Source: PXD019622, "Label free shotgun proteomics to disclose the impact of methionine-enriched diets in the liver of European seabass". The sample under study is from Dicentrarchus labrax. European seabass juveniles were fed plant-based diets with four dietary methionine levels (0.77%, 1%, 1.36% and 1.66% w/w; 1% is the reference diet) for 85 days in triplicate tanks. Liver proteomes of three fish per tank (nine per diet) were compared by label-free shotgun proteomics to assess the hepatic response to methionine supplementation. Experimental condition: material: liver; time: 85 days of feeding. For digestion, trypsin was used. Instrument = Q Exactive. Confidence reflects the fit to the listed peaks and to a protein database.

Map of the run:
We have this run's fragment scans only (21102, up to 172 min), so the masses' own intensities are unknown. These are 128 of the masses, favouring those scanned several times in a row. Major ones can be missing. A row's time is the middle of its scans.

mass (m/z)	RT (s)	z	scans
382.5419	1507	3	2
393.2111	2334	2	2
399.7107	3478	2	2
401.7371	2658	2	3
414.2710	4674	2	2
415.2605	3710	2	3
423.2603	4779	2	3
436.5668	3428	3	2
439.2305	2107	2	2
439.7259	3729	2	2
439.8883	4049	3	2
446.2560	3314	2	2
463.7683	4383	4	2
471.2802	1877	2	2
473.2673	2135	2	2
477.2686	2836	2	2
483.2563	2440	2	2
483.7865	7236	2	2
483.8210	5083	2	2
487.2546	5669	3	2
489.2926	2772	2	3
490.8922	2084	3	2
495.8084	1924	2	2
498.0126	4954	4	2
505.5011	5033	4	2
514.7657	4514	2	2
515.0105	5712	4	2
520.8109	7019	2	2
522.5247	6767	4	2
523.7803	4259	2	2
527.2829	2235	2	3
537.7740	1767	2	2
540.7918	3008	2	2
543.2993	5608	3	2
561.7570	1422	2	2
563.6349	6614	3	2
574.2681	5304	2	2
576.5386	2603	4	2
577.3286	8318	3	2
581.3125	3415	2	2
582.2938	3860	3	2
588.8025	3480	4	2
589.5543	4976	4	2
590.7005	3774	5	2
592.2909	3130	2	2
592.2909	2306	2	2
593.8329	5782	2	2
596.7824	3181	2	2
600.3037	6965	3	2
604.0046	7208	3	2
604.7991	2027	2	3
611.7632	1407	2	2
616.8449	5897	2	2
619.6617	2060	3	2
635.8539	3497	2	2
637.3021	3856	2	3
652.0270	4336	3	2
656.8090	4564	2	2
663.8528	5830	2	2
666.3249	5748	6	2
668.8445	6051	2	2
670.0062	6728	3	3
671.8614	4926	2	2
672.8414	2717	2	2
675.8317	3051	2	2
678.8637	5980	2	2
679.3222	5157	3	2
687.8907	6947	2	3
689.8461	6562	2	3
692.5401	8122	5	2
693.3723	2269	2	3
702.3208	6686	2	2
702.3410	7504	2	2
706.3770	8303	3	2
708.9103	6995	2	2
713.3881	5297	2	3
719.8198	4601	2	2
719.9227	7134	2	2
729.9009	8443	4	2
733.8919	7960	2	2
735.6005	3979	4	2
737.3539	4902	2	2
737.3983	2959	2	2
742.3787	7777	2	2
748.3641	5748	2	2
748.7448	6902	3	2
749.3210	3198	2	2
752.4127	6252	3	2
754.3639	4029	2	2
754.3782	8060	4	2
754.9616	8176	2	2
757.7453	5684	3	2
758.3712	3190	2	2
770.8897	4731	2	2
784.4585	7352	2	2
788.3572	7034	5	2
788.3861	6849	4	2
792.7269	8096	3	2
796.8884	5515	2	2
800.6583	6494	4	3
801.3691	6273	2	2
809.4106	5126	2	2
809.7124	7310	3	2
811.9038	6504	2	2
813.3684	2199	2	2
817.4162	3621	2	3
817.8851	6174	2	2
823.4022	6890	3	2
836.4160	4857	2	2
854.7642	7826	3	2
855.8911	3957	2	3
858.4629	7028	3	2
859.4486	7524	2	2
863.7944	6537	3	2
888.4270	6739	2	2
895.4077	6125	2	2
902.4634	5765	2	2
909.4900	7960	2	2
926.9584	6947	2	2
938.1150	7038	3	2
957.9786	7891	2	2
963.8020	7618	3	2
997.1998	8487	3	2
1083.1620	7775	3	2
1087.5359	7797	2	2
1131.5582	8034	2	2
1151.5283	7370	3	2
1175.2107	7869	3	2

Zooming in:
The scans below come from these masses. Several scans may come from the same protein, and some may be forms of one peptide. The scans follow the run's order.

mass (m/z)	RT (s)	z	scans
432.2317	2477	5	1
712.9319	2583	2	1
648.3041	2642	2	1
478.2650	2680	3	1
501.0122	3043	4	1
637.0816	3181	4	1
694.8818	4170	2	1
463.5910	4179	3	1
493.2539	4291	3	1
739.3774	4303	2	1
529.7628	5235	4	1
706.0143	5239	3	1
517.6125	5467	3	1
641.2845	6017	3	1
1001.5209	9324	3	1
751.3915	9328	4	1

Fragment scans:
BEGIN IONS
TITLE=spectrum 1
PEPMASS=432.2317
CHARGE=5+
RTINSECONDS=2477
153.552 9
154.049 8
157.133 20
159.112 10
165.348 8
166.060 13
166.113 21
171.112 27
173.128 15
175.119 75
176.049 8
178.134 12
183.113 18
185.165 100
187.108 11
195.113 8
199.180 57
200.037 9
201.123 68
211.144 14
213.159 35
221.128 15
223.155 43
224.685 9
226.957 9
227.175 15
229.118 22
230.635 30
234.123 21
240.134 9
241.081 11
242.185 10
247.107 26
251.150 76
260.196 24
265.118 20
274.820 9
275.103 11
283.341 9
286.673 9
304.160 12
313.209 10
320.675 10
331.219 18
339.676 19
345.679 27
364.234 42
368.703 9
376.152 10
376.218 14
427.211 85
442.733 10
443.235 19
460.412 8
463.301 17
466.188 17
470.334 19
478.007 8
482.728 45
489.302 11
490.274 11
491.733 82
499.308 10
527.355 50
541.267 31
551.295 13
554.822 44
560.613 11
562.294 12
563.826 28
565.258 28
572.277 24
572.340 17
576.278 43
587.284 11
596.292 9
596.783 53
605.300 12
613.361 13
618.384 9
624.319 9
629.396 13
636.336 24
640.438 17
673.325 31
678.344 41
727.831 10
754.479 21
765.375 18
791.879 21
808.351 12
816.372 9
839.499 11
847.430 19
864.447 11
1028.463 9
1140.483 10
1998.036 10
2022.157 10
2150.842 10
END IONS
Candidate: VILHLKEDQVEYTEERR [99%]
Peak labels: 175.119 -> y1, 331.219 -> y2, 166.113 -> y2^2, 230.635 -> y3^2, 345.679 -> y5^2, 427.211 -> y6^2, 491.733 -> y7^2, 541.267 -> y8^2, 605.300 -> y9^2, 213.159 -> b2, 463.301 -> b4, 313.209 -> y2-18, 443.235 -> y3-17, 572.277 -> y4-17, 673.325 -> y5-17, 482.728 -> y7-18^2, 596.292 -> y9-18^2, 596.783 -> y9-17^2, 185.165 -> a2, 364.234 -> int. ILH

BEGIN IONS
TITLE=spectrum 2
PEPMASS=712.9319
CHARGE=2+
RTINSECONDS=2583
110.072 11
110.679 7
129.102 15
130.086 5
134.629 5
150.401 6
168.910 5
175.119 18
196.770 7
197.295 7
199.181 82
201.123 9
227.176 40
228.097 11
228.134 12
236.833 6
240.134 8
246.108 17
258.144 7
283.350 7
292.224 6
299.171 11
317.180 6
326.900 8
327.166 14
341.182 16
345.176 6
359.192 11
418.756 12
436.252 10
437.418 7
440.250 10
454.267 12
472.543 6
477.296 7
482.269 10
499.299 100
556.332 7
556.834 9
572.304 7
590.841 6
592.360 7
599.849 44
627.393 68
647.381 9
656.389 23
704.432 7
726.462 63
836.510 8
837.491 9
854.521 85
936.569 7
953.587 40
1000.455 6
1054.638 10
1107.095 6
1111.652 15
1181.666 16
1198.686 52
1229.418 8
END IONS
Candidate: ILSGTVQVKPNIR [99%]
Peak labels: 175.119 -> y1, 499.299 -> y4, 627.393 -> y5, 726.462 -> y6, 854.521 -> y7, 953.587 -> y8, 477.296 -> y8^2, 1054.638 -> y9, 1111.652 -> y10, 556.332 -> y10^2, 1198.686 -> y11, 599.849 -> y11^2, 656.389 -> y12^2, 227.176 -> b2, 482.269 -> y4-17, 837.491 -> y7-17, 936.569 -> y8-17, 1181.666 -> y11-17, 590.841 -> y11-18^2, 647.381 -> y12-18^2, 454.267 -> b5-18, 199.181 -> a2, 201.123 -> int. LS, 228.097 -> int. SGT-18, 228.134 -> int. VQ, 240.134 -> int. LSG-18, 246.108 -> int. SGT, 258.144 -> int. LSG, 345.176 -> int. SGTV, 359.192 -> int. LSGT, 556.834 -> y10^2 M+1

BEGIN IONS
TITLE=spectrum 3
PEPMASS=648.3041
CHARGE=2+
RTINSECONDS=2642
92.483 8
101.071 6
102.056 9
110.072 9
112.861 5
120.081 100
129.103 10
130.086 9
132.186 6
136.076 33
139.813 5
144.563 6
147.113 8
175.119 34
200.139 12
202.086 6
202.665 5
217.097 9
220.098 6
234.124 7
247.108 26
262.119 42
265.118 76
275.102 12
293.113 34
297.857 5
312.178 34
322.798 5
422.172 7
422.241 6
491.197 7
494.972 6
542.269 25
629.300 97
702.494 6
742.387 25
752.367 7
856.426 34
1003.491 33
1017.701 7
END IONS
Candidate: EYFNISTEHR [99%]
Peak labels: 175.119 -> y1, 312.178 -> y2, 542.269 -> y4, 629.300 -> y5, 742.387 -> y6, 856.426 -> y7, 1003.491 -> y8, 293.113 -> b2, 275.102 -> b2-18, 422.172 -> b3-18, 102.056 -> a1, 265.118 -> a2, 234.124 -> int. FN-28, 262.119 -> int. FN, 110.072 -> immonium H, 120.081 -> immonium F, 136.076 -> immonium Y

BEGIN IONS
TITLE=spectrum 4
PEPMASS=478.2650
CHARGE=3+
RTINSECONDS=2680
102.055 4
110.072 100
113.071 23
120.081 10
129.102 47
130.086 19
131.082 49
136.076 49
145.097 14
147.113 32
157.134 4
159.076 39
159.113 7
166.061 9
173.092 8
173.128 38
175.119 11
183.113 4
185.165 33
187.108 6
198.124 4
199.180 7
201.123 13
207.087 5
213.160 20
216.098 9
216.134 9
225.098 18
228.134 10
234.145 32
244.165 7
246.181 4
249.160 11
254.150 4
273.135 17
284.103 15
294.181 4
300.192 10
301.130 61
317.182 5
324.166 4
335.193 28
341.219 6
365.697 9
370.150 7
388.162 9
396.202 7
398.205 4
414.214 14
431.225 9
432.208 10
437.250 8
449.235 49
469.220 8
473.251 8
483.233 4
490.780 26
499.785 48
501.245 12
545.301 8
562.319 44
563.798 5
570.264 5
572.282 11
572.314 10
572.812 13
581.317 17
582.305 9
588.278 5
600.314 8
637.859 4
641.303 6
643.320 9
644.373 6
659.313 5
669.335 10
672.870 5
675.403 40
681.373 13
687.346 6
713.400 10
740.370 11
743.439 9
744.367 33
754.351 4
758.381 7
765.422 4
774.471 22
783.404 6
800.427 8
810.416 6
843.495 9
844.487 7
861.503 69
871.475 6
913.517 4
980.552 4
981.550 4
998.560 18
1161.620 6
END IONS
Candidate: ASIYHSVIINTSK [99%]
Peak labels: 147.113 -> y1, 234.145 -> y2, 335.193 -> y3, 449.235 -> y4, 562.319 -> y5, 675.403 -> y6, 774.471 -> y7, 861.503 -> y8, 998.560 -> y9, 499.785 -> y9^2, 1161.620 -> y10, 581.317 -> y10^2, 637.859 -> y11^2, 681.373 -> y12^2, 159.076 -> b2, 572.282 -> b5, 659.313 -> b6, 758.381 -> b7, 871.475 -> b8, 129.102 -> y1-18, 130.086 -> y1-17, 216.134 -> y2-18, 317.182 -> y3-18, 431.225 -> y4-18, 432.208 -> y4-17, 843.495 -> y8-18, 980.552 -> y9-18, 490.780 -> y9-18^2, 572.314 -> y10-18^2, 254.150 -> b3-18, 641.303 -> b6-18, 740.370 -> b7-18, 131.082 -> a2, 244.165 -> a3, 159.113 -> int. SV-28, 173.128 -> int. SI-28, 183.113 -> int. SI-18, 185.165 -> int. VI-28, 187.108 -> int. SV, 201.123 -> int. SI, 207.087 -> int. HS-18, 213.160 -> int. VI, 216.098 -> int. NT, 225.098 -> int. HS, 228.134 -> int. IN, 273.135 -> int. YH-28, 300.192 -> int. SVI, 301.130 -> int. YH, 324.166 -> int. HSV, 341.219 -> int. IIN, 370.150 -> int. YHS-18, 388.162 -> int. YHS, 414.214 -> int. IYH, 437.250 -> int. HSVI, 501.245 -> int. SIYH, 110.072 -> immonium H, 136.076 -> immonium Y, 572.812 -> y10-18^2 M+1, 981.550 -> y9-18 M+1

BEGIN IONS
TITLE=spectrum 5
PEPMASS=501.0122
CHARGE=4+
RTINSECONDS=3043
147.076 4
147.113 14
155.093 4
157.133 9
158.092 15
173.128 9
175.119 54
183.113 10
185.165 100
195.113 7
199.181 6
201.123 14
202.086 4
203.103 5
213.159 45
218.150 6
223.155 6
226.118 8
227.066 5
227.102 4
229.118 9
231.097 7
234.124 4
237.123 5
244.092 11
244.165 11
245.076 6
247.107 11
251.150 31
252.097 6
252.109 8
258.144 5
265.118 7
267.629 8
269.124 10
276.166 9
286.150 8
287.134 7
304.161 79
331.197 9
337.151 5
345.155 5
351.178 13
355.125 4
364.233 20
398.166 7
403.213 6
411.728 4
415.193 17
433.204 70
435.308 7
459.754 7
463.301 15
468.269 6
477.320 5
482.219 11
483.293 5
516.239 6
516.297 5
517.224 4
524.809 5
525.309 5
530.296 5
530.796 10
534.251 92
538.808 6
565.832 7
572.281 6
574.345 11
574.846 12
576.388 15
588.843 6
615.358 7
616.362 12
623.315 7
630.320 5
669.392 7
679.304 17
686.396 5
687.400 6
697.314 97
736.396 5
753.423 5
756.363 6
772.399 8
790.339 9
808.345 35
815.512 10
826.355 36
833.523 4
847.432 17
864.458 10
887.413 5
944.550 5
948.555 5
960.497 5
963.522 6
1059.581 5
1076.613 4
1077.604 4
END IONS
Against scan 1, this peptide measures about 156.10 Da lighter. Recurring here: that scan's b2, b4 and y1. Shifted by that mass, divided by the ion's charge: that scan's y5^2 to 267.629 (y4^2 here).
Candidate: VILHLKEDQVEYTEER [99%]
Peak labels: 175.119 -> y1, 304.161 -> y2, 433.204 -> y3, 534.251 -> y4, 267.629 -> y4^2, 697.314 -> y5, 826.355 -> y6, 213.159 -> b2, 463.301 -> b4, 576.388 -> b5, 833.523 -> b7, 948.555 -> b8, 1076.613 -> b9, 538.808 -> b9^2, 158.092 -> y1-17, 286.150 -> y2-18, 287.134 -> y2-17, 415.193 -> y3-18, 516.239 -> y4-18, 517.224 -> y4-17, 679.304 -> y5-18, 808.345 -> y6-18, 815.512 -> b7-18, 1059.581 -> b9-17, 530.296 -> b9-17^2, 185.165 -> a2, 435.308 -> a4, 201.123 -> int. VE-28, 203.103 -> int. TE-28, 223.155 -> int. LH-28, 227.066 -> int. ED-18, 229.118 -> int. VE, 231.097 -> int. TE, 237.123 -> int. YT-28, 244.092 -> int. DQ, 245.076 -> int. ED, 247.107 -> int. YT-18, 251.150 -> int. LH, 258.144 -> int. KE, 265.118 -> int. YT, 364.233 -> int. ILH, 477.320 -> int. ILHL

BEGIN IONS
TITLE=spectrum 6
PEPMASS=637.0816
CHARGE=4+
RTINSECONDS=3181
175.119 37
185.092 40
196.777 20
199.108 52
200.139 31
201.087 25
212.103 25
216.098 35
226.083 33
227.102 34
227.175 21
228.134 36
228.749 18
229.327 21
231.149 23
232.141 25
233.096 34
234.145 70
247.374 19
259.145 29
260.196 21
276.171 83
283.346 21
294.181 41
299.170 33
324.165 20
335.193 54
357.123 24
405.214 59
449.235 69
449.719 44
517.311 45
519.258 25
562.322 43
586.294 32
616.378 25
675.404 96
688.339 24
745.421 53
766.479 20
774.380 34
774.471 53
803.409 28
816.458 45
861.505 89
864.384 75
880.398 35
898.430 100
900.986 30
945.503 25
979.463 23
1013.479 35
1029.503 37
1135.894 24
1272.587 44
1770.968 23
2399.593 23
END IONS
Relative to scan 4, this peptide measures about 1112.52 Da heavier. Shared peaks include scan 4's y2, y3, y4, y5, y6, y7 and y8.
Candidate: FKENPEPDRASIYHSVIINTSK [99%]
Peak labels: 234.145 -> y2, 335.193 -> y3, 449.235 -> y4, 562.322 -> y5, 675.404 -> y6, 774.471 -> y7, 861.505 -> y8, 900.986 -> y16^2, 276.171 -> b2, 405.214 -> b3, 519.258 -> b4, 774.380 -> b13^2, 259.145 -> b2-17, 324.165 -> int. HSV
Probable second peptide in the scan: EEAEAEVTALGR/2 at m/z 637.81, with 175.119 -> y1, 232.141 -> y2, 517.311 -> y5, 616.378 -> y6, 745.421 -> y7, 816.458 -> y8, 945.503 -> y9

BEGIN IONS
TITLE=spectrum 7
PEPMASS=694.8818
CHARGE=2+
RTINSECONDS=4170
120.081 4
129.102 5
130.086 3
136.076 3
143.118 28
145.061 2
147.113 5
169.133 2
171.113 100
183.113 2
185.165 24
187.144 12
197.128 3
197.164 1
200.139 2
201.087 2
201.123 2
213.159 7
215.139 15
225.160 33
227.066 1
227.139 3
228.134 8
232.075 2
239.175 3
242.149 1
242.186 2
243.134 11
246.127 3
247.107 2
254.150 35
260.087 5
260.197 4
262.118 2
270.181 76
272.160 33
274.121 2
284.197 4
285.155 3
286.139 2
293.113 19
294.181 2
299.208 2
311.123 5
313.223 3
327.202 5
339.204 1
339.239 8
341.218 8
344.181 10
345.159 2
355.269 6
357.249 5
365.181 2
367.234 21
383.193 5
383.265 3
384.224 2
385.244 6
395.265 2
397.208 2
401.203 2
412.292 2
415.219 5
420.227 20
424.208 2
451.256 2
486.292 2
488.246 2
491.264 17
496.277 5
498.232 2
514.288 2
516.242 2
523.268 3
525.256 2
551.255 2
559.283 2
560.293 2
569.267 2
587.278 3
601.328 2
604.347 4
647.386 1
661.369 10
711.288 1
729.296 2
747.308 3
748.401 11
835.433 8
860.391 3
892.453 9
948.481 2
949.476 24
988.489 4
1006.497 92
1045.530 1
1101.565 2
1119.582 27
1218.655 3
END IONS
Candidate: VAVIGGGSSGLAC[+57.0215]IK [99%]
Peak labels: 147.113 -> y1, 260.197 -> y2, 420.227 -> y3, 491.264 -> y4, 604.347 -> y5, 661.369 -> y6, 748.401 -> y7, 835.433 -> y8, 892.453 -> y9, 949.476 -> y10, 1006.497 -> y11, 1119.582 -> y12, 560.293 -> y12^2, 1218.655 -> y13, 171.113 -> b2, 270.181 -> b3, 383.265 -> b4, 129.102 -> y1-18, 130.086 -> y1-17, 988.489 -> y11-18, 1101.565 -> y12-18, 143.118 -> a2, 242.186 -> a3, 355.269 -> a4, 145.061 -> int. GS, 185.165 -> int. VI-28, 213.159 -> int. VI, 228.134 -> int. IGG, 232.075 -> int. AC[+57.0215], 242.149 -> int. GLA, 246.127 -> int. C[+57.0215]I-28, 274.121 -> int. C[+57.0215]I, 284.197 -> int. AVI, 285.155 -> int. IGGG, 327.202 -> int. VIGG, 341.218 -> int. AVIG, 345.159 -> int. LAC[+57.0215]

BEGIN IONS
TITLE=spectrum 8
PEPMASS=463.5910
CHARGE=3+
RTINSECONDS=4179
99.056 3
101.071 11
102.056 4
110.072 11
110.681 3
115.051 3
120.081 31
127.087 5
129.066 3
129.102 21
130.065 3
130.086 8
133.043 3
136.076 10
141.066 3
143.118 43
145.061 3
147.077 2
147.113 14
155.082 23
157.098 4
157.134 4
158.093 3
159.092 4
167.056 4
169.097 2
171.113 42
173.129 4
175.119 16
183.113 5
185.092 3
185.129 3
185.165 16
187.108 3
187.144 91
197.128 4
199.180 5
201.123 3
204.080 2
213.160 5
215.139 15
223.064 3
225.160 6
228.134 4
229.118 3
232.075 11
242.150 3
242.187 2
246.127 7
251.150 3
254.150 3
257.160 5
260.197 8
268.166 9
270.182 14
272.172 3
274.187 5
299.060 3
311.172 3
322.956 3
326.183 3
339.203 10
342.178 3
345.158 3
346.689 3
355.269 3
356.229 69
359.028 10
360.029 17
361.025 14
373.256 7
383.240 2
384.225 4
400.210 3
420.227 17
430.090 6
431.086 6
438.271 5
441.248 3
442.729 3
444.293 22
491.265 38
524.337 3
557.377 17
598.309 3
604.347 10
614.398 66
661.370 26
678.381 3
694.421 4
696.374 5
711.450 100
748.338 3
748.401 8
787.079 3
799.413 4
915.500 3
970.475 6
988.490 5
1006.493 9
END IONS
The same neutral mass as scan 7, in a different charge state and at about the same time. Recurring here: scan 7's y1, y2, y3, y4, y5, y6, y7 and y11.
Candidate: VAVIGGGSSGLAC[+57.0215]IK [98%]
Peak labels: 147.113 -> y1, 260.197 -> y2, 420.227 -> y3, 491.265 -> y4, 604.347 -> y5, 661.370 -> y6, 748.401 -> y7, 1006.493 -> y11, 171.113 -> b2, 270.182 -> b3, 129.102 -> y1-18, 130.086 -> y1-17, 988.490 -> y11-18, 143.118 -> a2, 242.187 -> a3, 228.134 -> int. IGG, 242.150 -> int. GLA, 345.158 -> int. LAC[+57.0215], 133.043 -> immonium C(cam)

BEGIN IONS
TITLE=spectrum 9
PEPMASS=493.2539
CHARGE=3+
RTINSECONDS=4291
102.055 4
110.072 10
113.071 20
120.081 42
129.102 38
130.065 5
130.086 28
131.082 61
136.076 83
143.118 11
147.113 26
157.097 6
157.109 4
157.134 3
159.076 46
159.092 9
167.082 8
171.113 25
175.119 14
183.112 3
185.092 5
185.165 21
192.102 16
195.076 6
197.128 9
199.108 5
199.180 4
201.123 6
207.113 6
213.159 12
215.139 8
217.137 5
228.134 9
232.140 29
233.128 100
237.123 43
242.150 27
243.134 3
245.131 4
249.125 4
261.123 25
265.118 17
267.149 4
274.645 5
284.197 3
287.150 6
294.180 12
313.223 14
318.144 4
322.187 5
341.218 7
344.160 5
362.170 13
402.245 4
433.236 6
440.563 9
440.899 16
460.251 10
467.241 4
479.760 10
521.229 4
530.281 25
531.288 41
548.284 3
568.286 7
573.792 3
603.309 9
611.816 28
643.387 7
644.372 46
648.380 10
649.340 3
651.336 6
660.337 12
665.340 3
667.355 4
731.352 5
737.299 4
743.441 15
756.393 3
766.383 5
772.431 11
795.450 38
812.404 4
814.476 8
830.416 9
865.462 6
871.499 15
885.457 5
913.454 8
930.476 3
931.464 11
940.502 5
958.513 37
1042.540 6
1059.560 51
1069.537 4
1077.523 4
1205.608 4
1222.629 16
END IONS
Candidate: ASPYTYFRPTFK [99%]
Peak labels: 147.113 -> y1, 294.180 -> y2, 648.380 -> y5, 795.450 -> y6, 958.513 -> y7, 479.760 -> y7^2, 1059.560 -> y8, 530.281 -> y8^2, 1222.629 -> y9, 611.816 -> y9^2, 660.337 -> y10^2, 440.563 -> y10^3, 159.076 -> b2, 129.102 -> y1-18, 130.086 -> y1-17, 940.502 -> y7-18, 1042.540 -> y8-17, 1205.608 -> y9-17, 651.336 -> y10-18^2, 131.082 -> a2, 228.134 -> a3, 344.160 -> int. PYT-18, 362.170 -> int. PYT, 467.241 -> int. YFR, 568.286 -> int. TYFR, 120.081 -> immonium F, 136.076 -> immonium Y

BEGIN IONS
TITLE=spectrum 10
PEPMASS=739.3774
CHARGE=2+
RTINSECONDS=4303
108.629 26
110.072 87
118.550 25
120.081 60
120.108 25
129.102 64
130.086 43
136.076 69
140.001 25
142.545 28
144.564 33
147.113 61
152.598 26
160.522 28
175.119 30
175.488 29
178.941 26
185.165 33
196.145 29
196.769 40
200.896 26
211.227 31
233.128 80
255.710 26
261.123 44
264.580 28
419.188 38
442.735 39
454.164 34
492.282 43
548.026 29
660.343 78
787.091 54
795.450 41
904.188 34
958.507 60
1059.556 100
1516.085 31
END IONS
The same neutral mass as scan 9, at another charge and at about the same time. The peaks in common include scan 9's y1, y6, y7, y8 and y10^2.
Candidate: ASPYTYFRPTFK [99%]
Peak labels: 147.113 -> y1, 492.282 -> y4, 795.450 -> y6, 958.507 -> y7, 1059.556 -> y8, 660.343 -> y10^2, 419.188 -> b4, 129.102 -> y1-18, 130.086 -> y1-17, 120.081 -> immonium F, 136.076 -> immonium Y

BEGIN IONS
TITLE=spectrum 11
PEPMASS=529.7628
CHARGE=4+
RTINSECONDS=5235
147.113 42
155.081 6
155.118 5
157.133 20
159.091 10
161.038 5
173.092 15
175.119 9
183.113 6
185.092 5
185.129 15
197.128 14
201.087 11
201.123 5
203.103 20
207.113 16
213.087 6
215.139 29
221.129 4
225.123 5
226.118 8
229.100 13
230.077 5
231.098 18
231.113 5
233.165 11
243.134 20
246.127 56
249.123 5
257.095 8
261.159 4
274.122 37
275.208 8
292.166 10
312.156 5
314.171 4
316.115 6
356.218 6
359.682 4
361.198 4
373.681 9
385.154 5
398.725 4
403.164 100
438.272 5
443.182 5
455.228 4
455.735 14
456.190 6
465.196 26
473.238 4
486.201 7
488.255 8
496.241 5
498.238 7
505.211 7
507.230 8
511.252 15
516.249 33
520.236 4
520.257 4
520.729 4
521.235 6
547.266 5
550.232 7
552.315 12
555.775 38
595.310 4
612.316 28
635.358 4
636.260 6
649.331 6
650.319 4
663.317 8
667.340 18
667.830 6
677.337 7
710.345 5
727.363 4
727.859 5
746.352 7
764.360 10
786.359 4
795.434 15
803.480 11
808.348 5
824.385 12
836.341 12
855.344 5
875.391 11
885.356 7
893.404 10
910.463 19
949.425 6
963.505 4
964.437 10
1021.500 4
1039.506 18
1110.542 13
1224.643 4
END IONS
Candidate: C[+57.0215]LELFTELAEDKDNYKK [99%]
Peak labels: 147.113 -> y1, 275.208 -> y2, 438.272 -> y3, 552.315 -> y4, 667.340 -> y5, 795.434 -> y6, 910.463 -> y7, 455.735 -> y7^2, 1039.506 -> y8, 520.257 -> y8^2, 1110.542 -> y9, 555.775 -> y9^2, 612.316 -> y10^2, 727.363 -> y12^2, 274.122 -> b2, 403.164 -> b3, 516.249 -> b4, 663.317 -> b5, 764.360 -> b6, 893.404 -> b7, 649.331 -> y5-18, 650.319 -> y5-17, 1021.500 -> y8-18, 511.252 -> y8-18^2, 547.266 -> y9-17^2, 667.830 -> y11-18^2, 385.154 -> b3-18, 498.238 -> b4-18, 746.352 -> b6-18, 875.391 -> b7-18, 246.127 -> a2, 488.255 -> a4, 157.133 -> int. LA-28, 173.092 -> int. AE-28, 185.129 -> int. LA, 201.087 -> int. AE, 203.103 -> int. TE-28, 213.087 -> int. TE-18, 215.139 -> int. LE-28, 221.129 -> int. FT-28, 225.123 -> int. LE-18, 230.077 -> int. DN, 231.098 -> int. TE, 231.113 -> int. FT-18, 233.165 -> int. LF-28, 243.134 -> int. LE, 249.123 -> int. FT, 261.159 -> int. LF, 292.166 -> int. YK, 314.171 -> int. ELA, 316.115 -> int. AED, 356.218 -> int. LEL, 521.235 -> int. KDNY, 727.859 -> y12^2 M+1

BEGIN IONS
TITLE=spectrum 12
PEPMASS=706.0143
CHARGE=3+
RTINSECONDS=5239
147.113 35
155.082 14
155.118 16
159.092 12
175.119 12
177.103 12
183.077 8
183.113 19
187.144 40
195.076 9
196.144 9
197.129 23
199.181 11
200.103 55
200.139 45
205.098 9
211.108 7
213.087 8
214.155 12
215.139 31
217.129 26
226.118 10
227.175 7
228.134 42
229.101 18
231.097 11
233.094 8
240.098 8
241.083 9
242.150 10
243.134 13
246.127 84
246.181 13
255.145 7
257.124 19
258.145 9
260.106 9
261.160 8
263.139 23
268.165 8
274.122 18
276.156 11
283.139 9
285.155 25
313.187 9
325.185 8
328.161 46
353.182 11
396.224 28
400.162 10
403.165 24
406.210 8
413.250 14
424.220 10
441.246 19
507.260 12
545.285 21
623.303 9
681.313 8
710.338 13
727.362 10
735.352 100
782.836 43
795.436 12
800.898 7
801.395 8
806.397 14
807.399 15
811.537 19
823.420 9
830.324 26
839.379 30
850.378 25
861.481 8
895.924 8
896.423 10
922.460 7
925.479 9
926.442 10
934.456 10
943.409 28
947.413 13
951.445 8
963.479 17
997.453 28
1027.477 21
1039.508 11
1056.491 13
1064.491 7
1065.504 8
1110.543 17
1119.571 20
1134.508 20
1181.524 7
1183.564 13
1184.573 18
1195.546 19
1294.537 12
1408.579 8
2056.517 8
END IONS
The same neutral mass as scan 11, in a different charge state and at about the same time. Recurring here: that scan's b2, b3, y1, y6, y8, y9 and y12^2.
Candidate: C[+57.0215]LELFTELAEDKDNYKK [90%]
Peak labels: 147.113 -> y1, 795.436 -> y6, 1039.508 -> y8, 1110.543 -> y9, 727.362 -> y12^2, 800.898 -> y13^2, 274.122 -> b2, 403.165 -> b3, 246.127 -> a2, 801.395 -> y13^2 M+1
Probable second peptide in the scan: AGAQIIGVNC[+57.0215]HFDPMTC[+57.0215]VK/3 at m/z 706.67, with 200.103 -> b3, 246.181 -> y2, 328.161 -> b4, 406.210 -> y3, 441.246 -> b5, 507.260 -> y4, 735.352 -> y6, 850.378 -> y7, 997.453 -> y8, 1134.508 -> y9, 1294.537 -> y10, 1408.579 -> y11

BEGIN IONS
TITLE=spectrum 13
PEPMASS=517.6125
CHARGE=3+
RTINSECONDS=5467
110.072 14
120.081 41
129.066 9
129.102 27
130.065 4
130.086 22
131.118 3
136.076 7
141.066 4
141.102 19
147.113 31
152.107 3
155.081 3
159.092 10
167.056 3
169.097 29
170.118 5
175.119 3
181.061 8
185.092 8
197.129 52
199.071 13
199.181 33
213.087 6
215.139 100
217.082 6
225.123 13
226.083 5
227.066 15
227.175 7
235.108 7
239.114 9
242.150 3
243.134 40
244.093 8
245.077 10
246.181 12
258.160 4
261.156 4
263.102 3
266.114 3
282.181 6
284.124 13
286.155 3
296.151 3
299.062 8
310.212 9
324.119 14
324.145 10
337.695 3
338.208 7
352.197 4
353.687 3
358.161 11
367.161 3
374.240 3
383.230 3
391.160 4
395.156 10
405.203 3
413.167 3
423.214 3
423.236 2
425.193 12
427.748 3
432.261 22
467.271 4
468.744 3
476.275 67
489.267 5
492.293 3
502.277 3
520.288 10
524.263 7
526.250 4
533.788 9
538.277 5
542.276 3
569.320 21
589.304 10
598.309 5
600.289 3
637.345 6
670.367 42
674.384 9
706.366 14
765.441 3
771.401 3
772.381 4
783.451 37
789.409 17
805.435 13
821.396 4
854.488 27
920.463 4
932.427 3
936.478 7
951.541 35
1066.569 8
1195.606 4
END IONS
Candidate: ELIEDPALTHWVK [99%]
Peak labels: 147.113 -> y1, 246.181 -> y2, 432.261 -> y3, 569.320 -> y4, 670.367 -> y5, 783.451 -> y6, 854.488 -> y7, 427.748 -> y7^2, 951.541 -> y8, 476.275 -> y8^2, 1066.569 -> y9, 533.788 -> y9^2, 1195.606 -> y10, 598.309 -> y10^2, 243.134 -> b2, 600.289 -> b5, 129.102 -> y1-18, 130.086 -> y1-17, 765.441 -> y6-18, 467.271 -> y8-18^2, 589.304 -> y10-18^2, 225.123 -> b2-18, 338.208 -> b3-18, 215.139 -> a2, 141.102 -> int. PA-28, 169.097 -> int. PA, 185.092 -> int. DP-28, 199.181 -> int. LI-28, 213.087 -> int. DP, 217.082 -> int. ED-28, 227.066 -> int. ED-18, 227.175 -> int. LI, 239.114 -> int. TH, 245.077 -> int. ED, 258.160 -> int. WV-28, 282.181 -> int. PAL, 284.124 -> int. DPA, 286.155 -> int. WV, 296.151 -> int. HW-28, 324.145 -> int. HW, 352.197 -> int. LTH, 358.161 -> int. IED, 383.230 -> int. PALT, 413.167 -> int. EDPA, 423.214 -> int. HWV, 423.236 -> int. ALTH, 425.193 -> int. THW, 520.288 -> int. PALTH, 524.263 -> int. THWV, 538.277 -> int. LTHW, 706.366 -> int. PALTHW, 110.072 -> immonium H, 159.092 -> immonium W

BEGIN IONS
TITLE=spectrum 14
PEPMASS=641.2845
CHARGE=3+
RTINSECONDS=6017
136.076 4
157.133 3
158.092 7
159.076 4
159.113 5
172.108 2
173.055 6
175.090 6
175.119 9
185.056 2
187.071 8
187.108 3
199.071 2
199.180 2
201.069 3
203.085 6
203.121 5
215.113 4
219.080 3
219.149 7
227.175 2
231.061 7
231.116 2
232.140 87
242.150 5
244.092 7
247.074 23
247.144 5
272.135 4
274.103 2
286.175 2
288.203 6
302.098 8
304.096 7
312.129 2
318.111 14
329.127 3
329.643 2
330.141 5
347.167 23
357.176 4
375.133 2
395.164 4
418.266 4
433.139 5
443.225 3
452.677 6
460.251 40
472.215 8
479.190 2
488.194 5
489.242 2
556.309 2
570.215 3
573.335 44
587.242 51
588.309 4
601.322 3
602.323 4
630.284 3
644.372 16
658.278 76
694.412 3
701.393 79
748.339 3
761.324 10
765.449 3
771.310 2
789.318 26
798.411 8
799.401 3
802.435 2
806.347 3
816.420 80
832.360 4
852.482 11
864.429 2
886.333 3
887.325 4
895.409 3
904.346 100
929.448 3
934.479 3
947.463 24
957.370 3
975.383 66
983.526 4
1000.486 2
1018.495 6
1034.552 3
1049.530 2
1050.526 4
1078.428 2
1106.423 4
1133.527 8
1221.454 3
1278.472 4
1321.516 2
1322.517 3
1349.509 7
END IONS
Candidate: RDAEDAMDAMDGALLDGR [99%]
Peak labels: 175.119 -> y1, 232.140 -> y2, 347.167 -> y3, 460.251 -> y4, 573.335 -> y5, 644.372 -> y6, 701.393 -> y7, 816.420 -> y8, 947.463 -> y9, 1018.495 -> y10, 1133.527 -> y11, 272.135 -> b2, 472.215 -> b4, 587.242 -> b5, 658.278 -> b6, 329.643 -> b6^2, 789.318 -> b7, 395.164 -> b7^2, 904.346 -> b8, 452.677 -> b8^2, 975.383 -> b9, 488.194 -> b9^2, 1106.423 -> b10, 1221.454 -> b11, 1278.472 -> b12, 1349.509 -> b13, 158.092 -> y1-17, 215.113 -> y2-17, 330.141 -> y3-17, 443.225 -> y4-17, 556.309 -> y5-17, 798.411 -> y8-18, 799.401 -> y8-17, 929.448 -> y9-18, 1000.486 -> y10-18, 570.215 -> b5-17, 771.310 -> b7-18, 886.333 -> b8-18, 887.325 -> b8-17, 957.370 -> b9-18, 479.190 -> b9-18^2, 630.284 -> a6, 761.324 -> a7, 1078.428 -> a10, 1321.516 -> a13, 159.076 -> int. DA-28, 173.055 -> int. DG, 175.090 -> int. AM-28, 187.071 -> int. DA, 199.180 -> int. LL-28, 203.085 -> int. AM, 219.080 -> int. MD-28, 227.175 -> int. LL, 242.150 -> int. GAL, 244.092 -> int. DGA, 247.074 -> int. MD, 304.096 -> int. MDG, 318.111 -> int. DAM, 357.176 -> int. DGAL, 375.133 -> int. AMDG, 433.139 -> int. DAMD, 1322.517 -> a13 M+1

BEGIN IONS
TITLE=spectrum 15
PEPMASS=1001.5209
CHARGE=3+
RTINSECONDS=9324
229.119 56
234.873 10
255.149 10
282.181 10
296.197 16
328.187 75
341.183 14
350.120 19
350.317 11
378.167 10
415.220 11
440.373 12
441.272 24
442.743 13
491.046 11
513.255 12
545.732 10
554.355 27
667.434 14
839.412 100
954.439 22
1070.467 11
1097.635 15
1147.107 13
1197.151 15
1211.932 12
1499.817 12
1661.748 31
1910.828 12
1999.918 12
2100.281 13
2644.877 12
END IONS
Candidate: DLVILLFETALLSSGFTLDDPQTHSNR [90%]
Peak labels: 513.255 -> y4, 839.412 -> y7, 954.439 -> y8, 1661.748 -> y15, 229.119 -> b2, 328.187 -> b3, 441.272 -> b4, 554.355 -> b5, 667.434 -> b6, 1097.635 -> b10-18, 378.167 -> int. FET, 415.220 -> int. ETAL

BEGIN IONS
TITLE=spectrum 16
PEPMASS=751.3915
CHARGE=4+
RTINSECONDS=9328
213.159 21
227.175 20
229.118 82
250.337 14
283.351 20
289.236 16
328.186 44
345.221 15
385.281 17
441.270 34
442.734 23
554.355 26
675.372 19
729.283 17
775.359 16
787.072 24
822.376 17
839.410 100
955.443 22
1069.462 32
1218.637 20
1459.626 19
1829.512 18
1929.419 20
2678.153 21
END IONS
The same neutral mass as scan 15, at another charge and at about the same time. Shared peaks include that scan's b2, b3, b4, b5 and y7.
Candidate: DLVILLFETALLSSGFTLDDPQTHSNR [60%]; or another sequence or form [40%]
Peak labels: 839.410 -> y7, 1069.462 -> y9, 229.118 -> b2, 328.186 -> b3, 441.270 -> b4, 554.355 -> b5, 213.159 -> int. LV, 227.175 -> int. IL

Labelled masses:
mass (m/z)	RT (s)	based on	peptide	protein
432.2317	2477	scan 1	VILHLKEDQVEYTEERR	a variant or close relative of Heat shock protein 90, alpha (cytosolic), class B member 1 (A0A8C4IHT6)
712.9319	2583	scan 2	ILSGTVQVKPNIR	Flavin-containing monooxygenase (A0A8C4GFU2)
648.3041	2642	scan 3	EYFNISTEHR	NADH dehydrogenase [ubiquinone] 1 beta subcomplex subunit 4 (A0A8P4GJ16)
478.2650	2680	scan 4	ASIYHSVIINTSK	Flavin-containing monooxygenase (A0A8C4GFU2)
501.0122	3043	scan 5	VILHLKEDQVEYTEER	a variant or close relative of Heat shock protein 90, alpha (cytosolic), class B member 1 (A0A8C4IHT6)
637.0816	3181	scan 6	FKENPEPDRASIYHSVIINTSK	Flavin-containing monooxygenase (A0A8C4GFU2)
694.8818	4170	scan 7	VAVIGGGSSGLAC[+57.0215]IK	Flavin-containing monooxygenase (A0A8C4GFU2)
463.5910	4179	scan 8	VAVIGGGSSGLAC[+57.0215]IK	Flavin-containing monooxygenase (A0A8C4GFU2)
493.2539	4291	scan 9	ASPYTYFRPTFK	NADH dehydrogenase [ubiquinone] 1 beta subcomplex subunit 4 (A0A8P4GJ16)
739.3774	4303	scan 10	ASPYTYFRPTFK	NADH dehydrogenase [ubiquinone] 1 beta subcomplex subunit 4 (A0A8P4GJ16)
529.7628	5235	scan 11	C[+57.0215]LELFTELAEDKDNYKK	a variant or close relative of Heat shock protein 90, alpha (cytosolic), class B member 1 (A0A8C4IHT6)
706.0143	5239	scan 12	C[+57.0215]LELFTELAEDKDNYKK	a variant or close relative of Heat shock protein 90, alpha (cytosolic), class B member 1 (A0A8C4IHT6)
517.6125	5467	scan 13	ELIEDPALTHWVK	NADH dehydrogenase [ubiquinone] 1 beta subcomplex subunit 4 (A0A8P4GJ16)
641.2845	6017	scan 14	RDAEDAMDAMDGALLDGR	SFRS2
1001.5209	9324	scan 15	DLVILLFETALLSSGFTLDDPQTHSNR	a variant or close relative of Heat shock protein 90, alpha (cytosolic), class B member 1 (A0A8C4IHT6)
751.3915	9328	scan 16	DLVILLFETALLSSGFTLDDPQTHSNR (uncertain)	a variant or close relative of Heat shock protein 90, alpha (cytosolic), class B member 1 (A0A8C4IHT6), if the peptide is right

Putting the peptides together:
- Scans 1, 5, 11, 12 and 15: 4 peptides of Heat shock protein 90, alpha (cytosolic), class B member 1 (A0A8C4IHT6) or of its close relatives. Scan 16 may belong here too.
- Scans 2, 4, 6, 7 and 8: 4 peptides of Flavin-containing monooxygenase (A0A8C4GFU2). These scans cover residues 13-27, 51-72 and 300-312 of its 556 residues.
- Scans 3, 9, 10 and 13: 3 peptides of NADH dehydrogenase [ubiquinone] 1 beta subcomplex subunit 4 (A0A8P4GJ16). These scans cover residues 61-70, 98-110 and 113-124 of its 168 residues.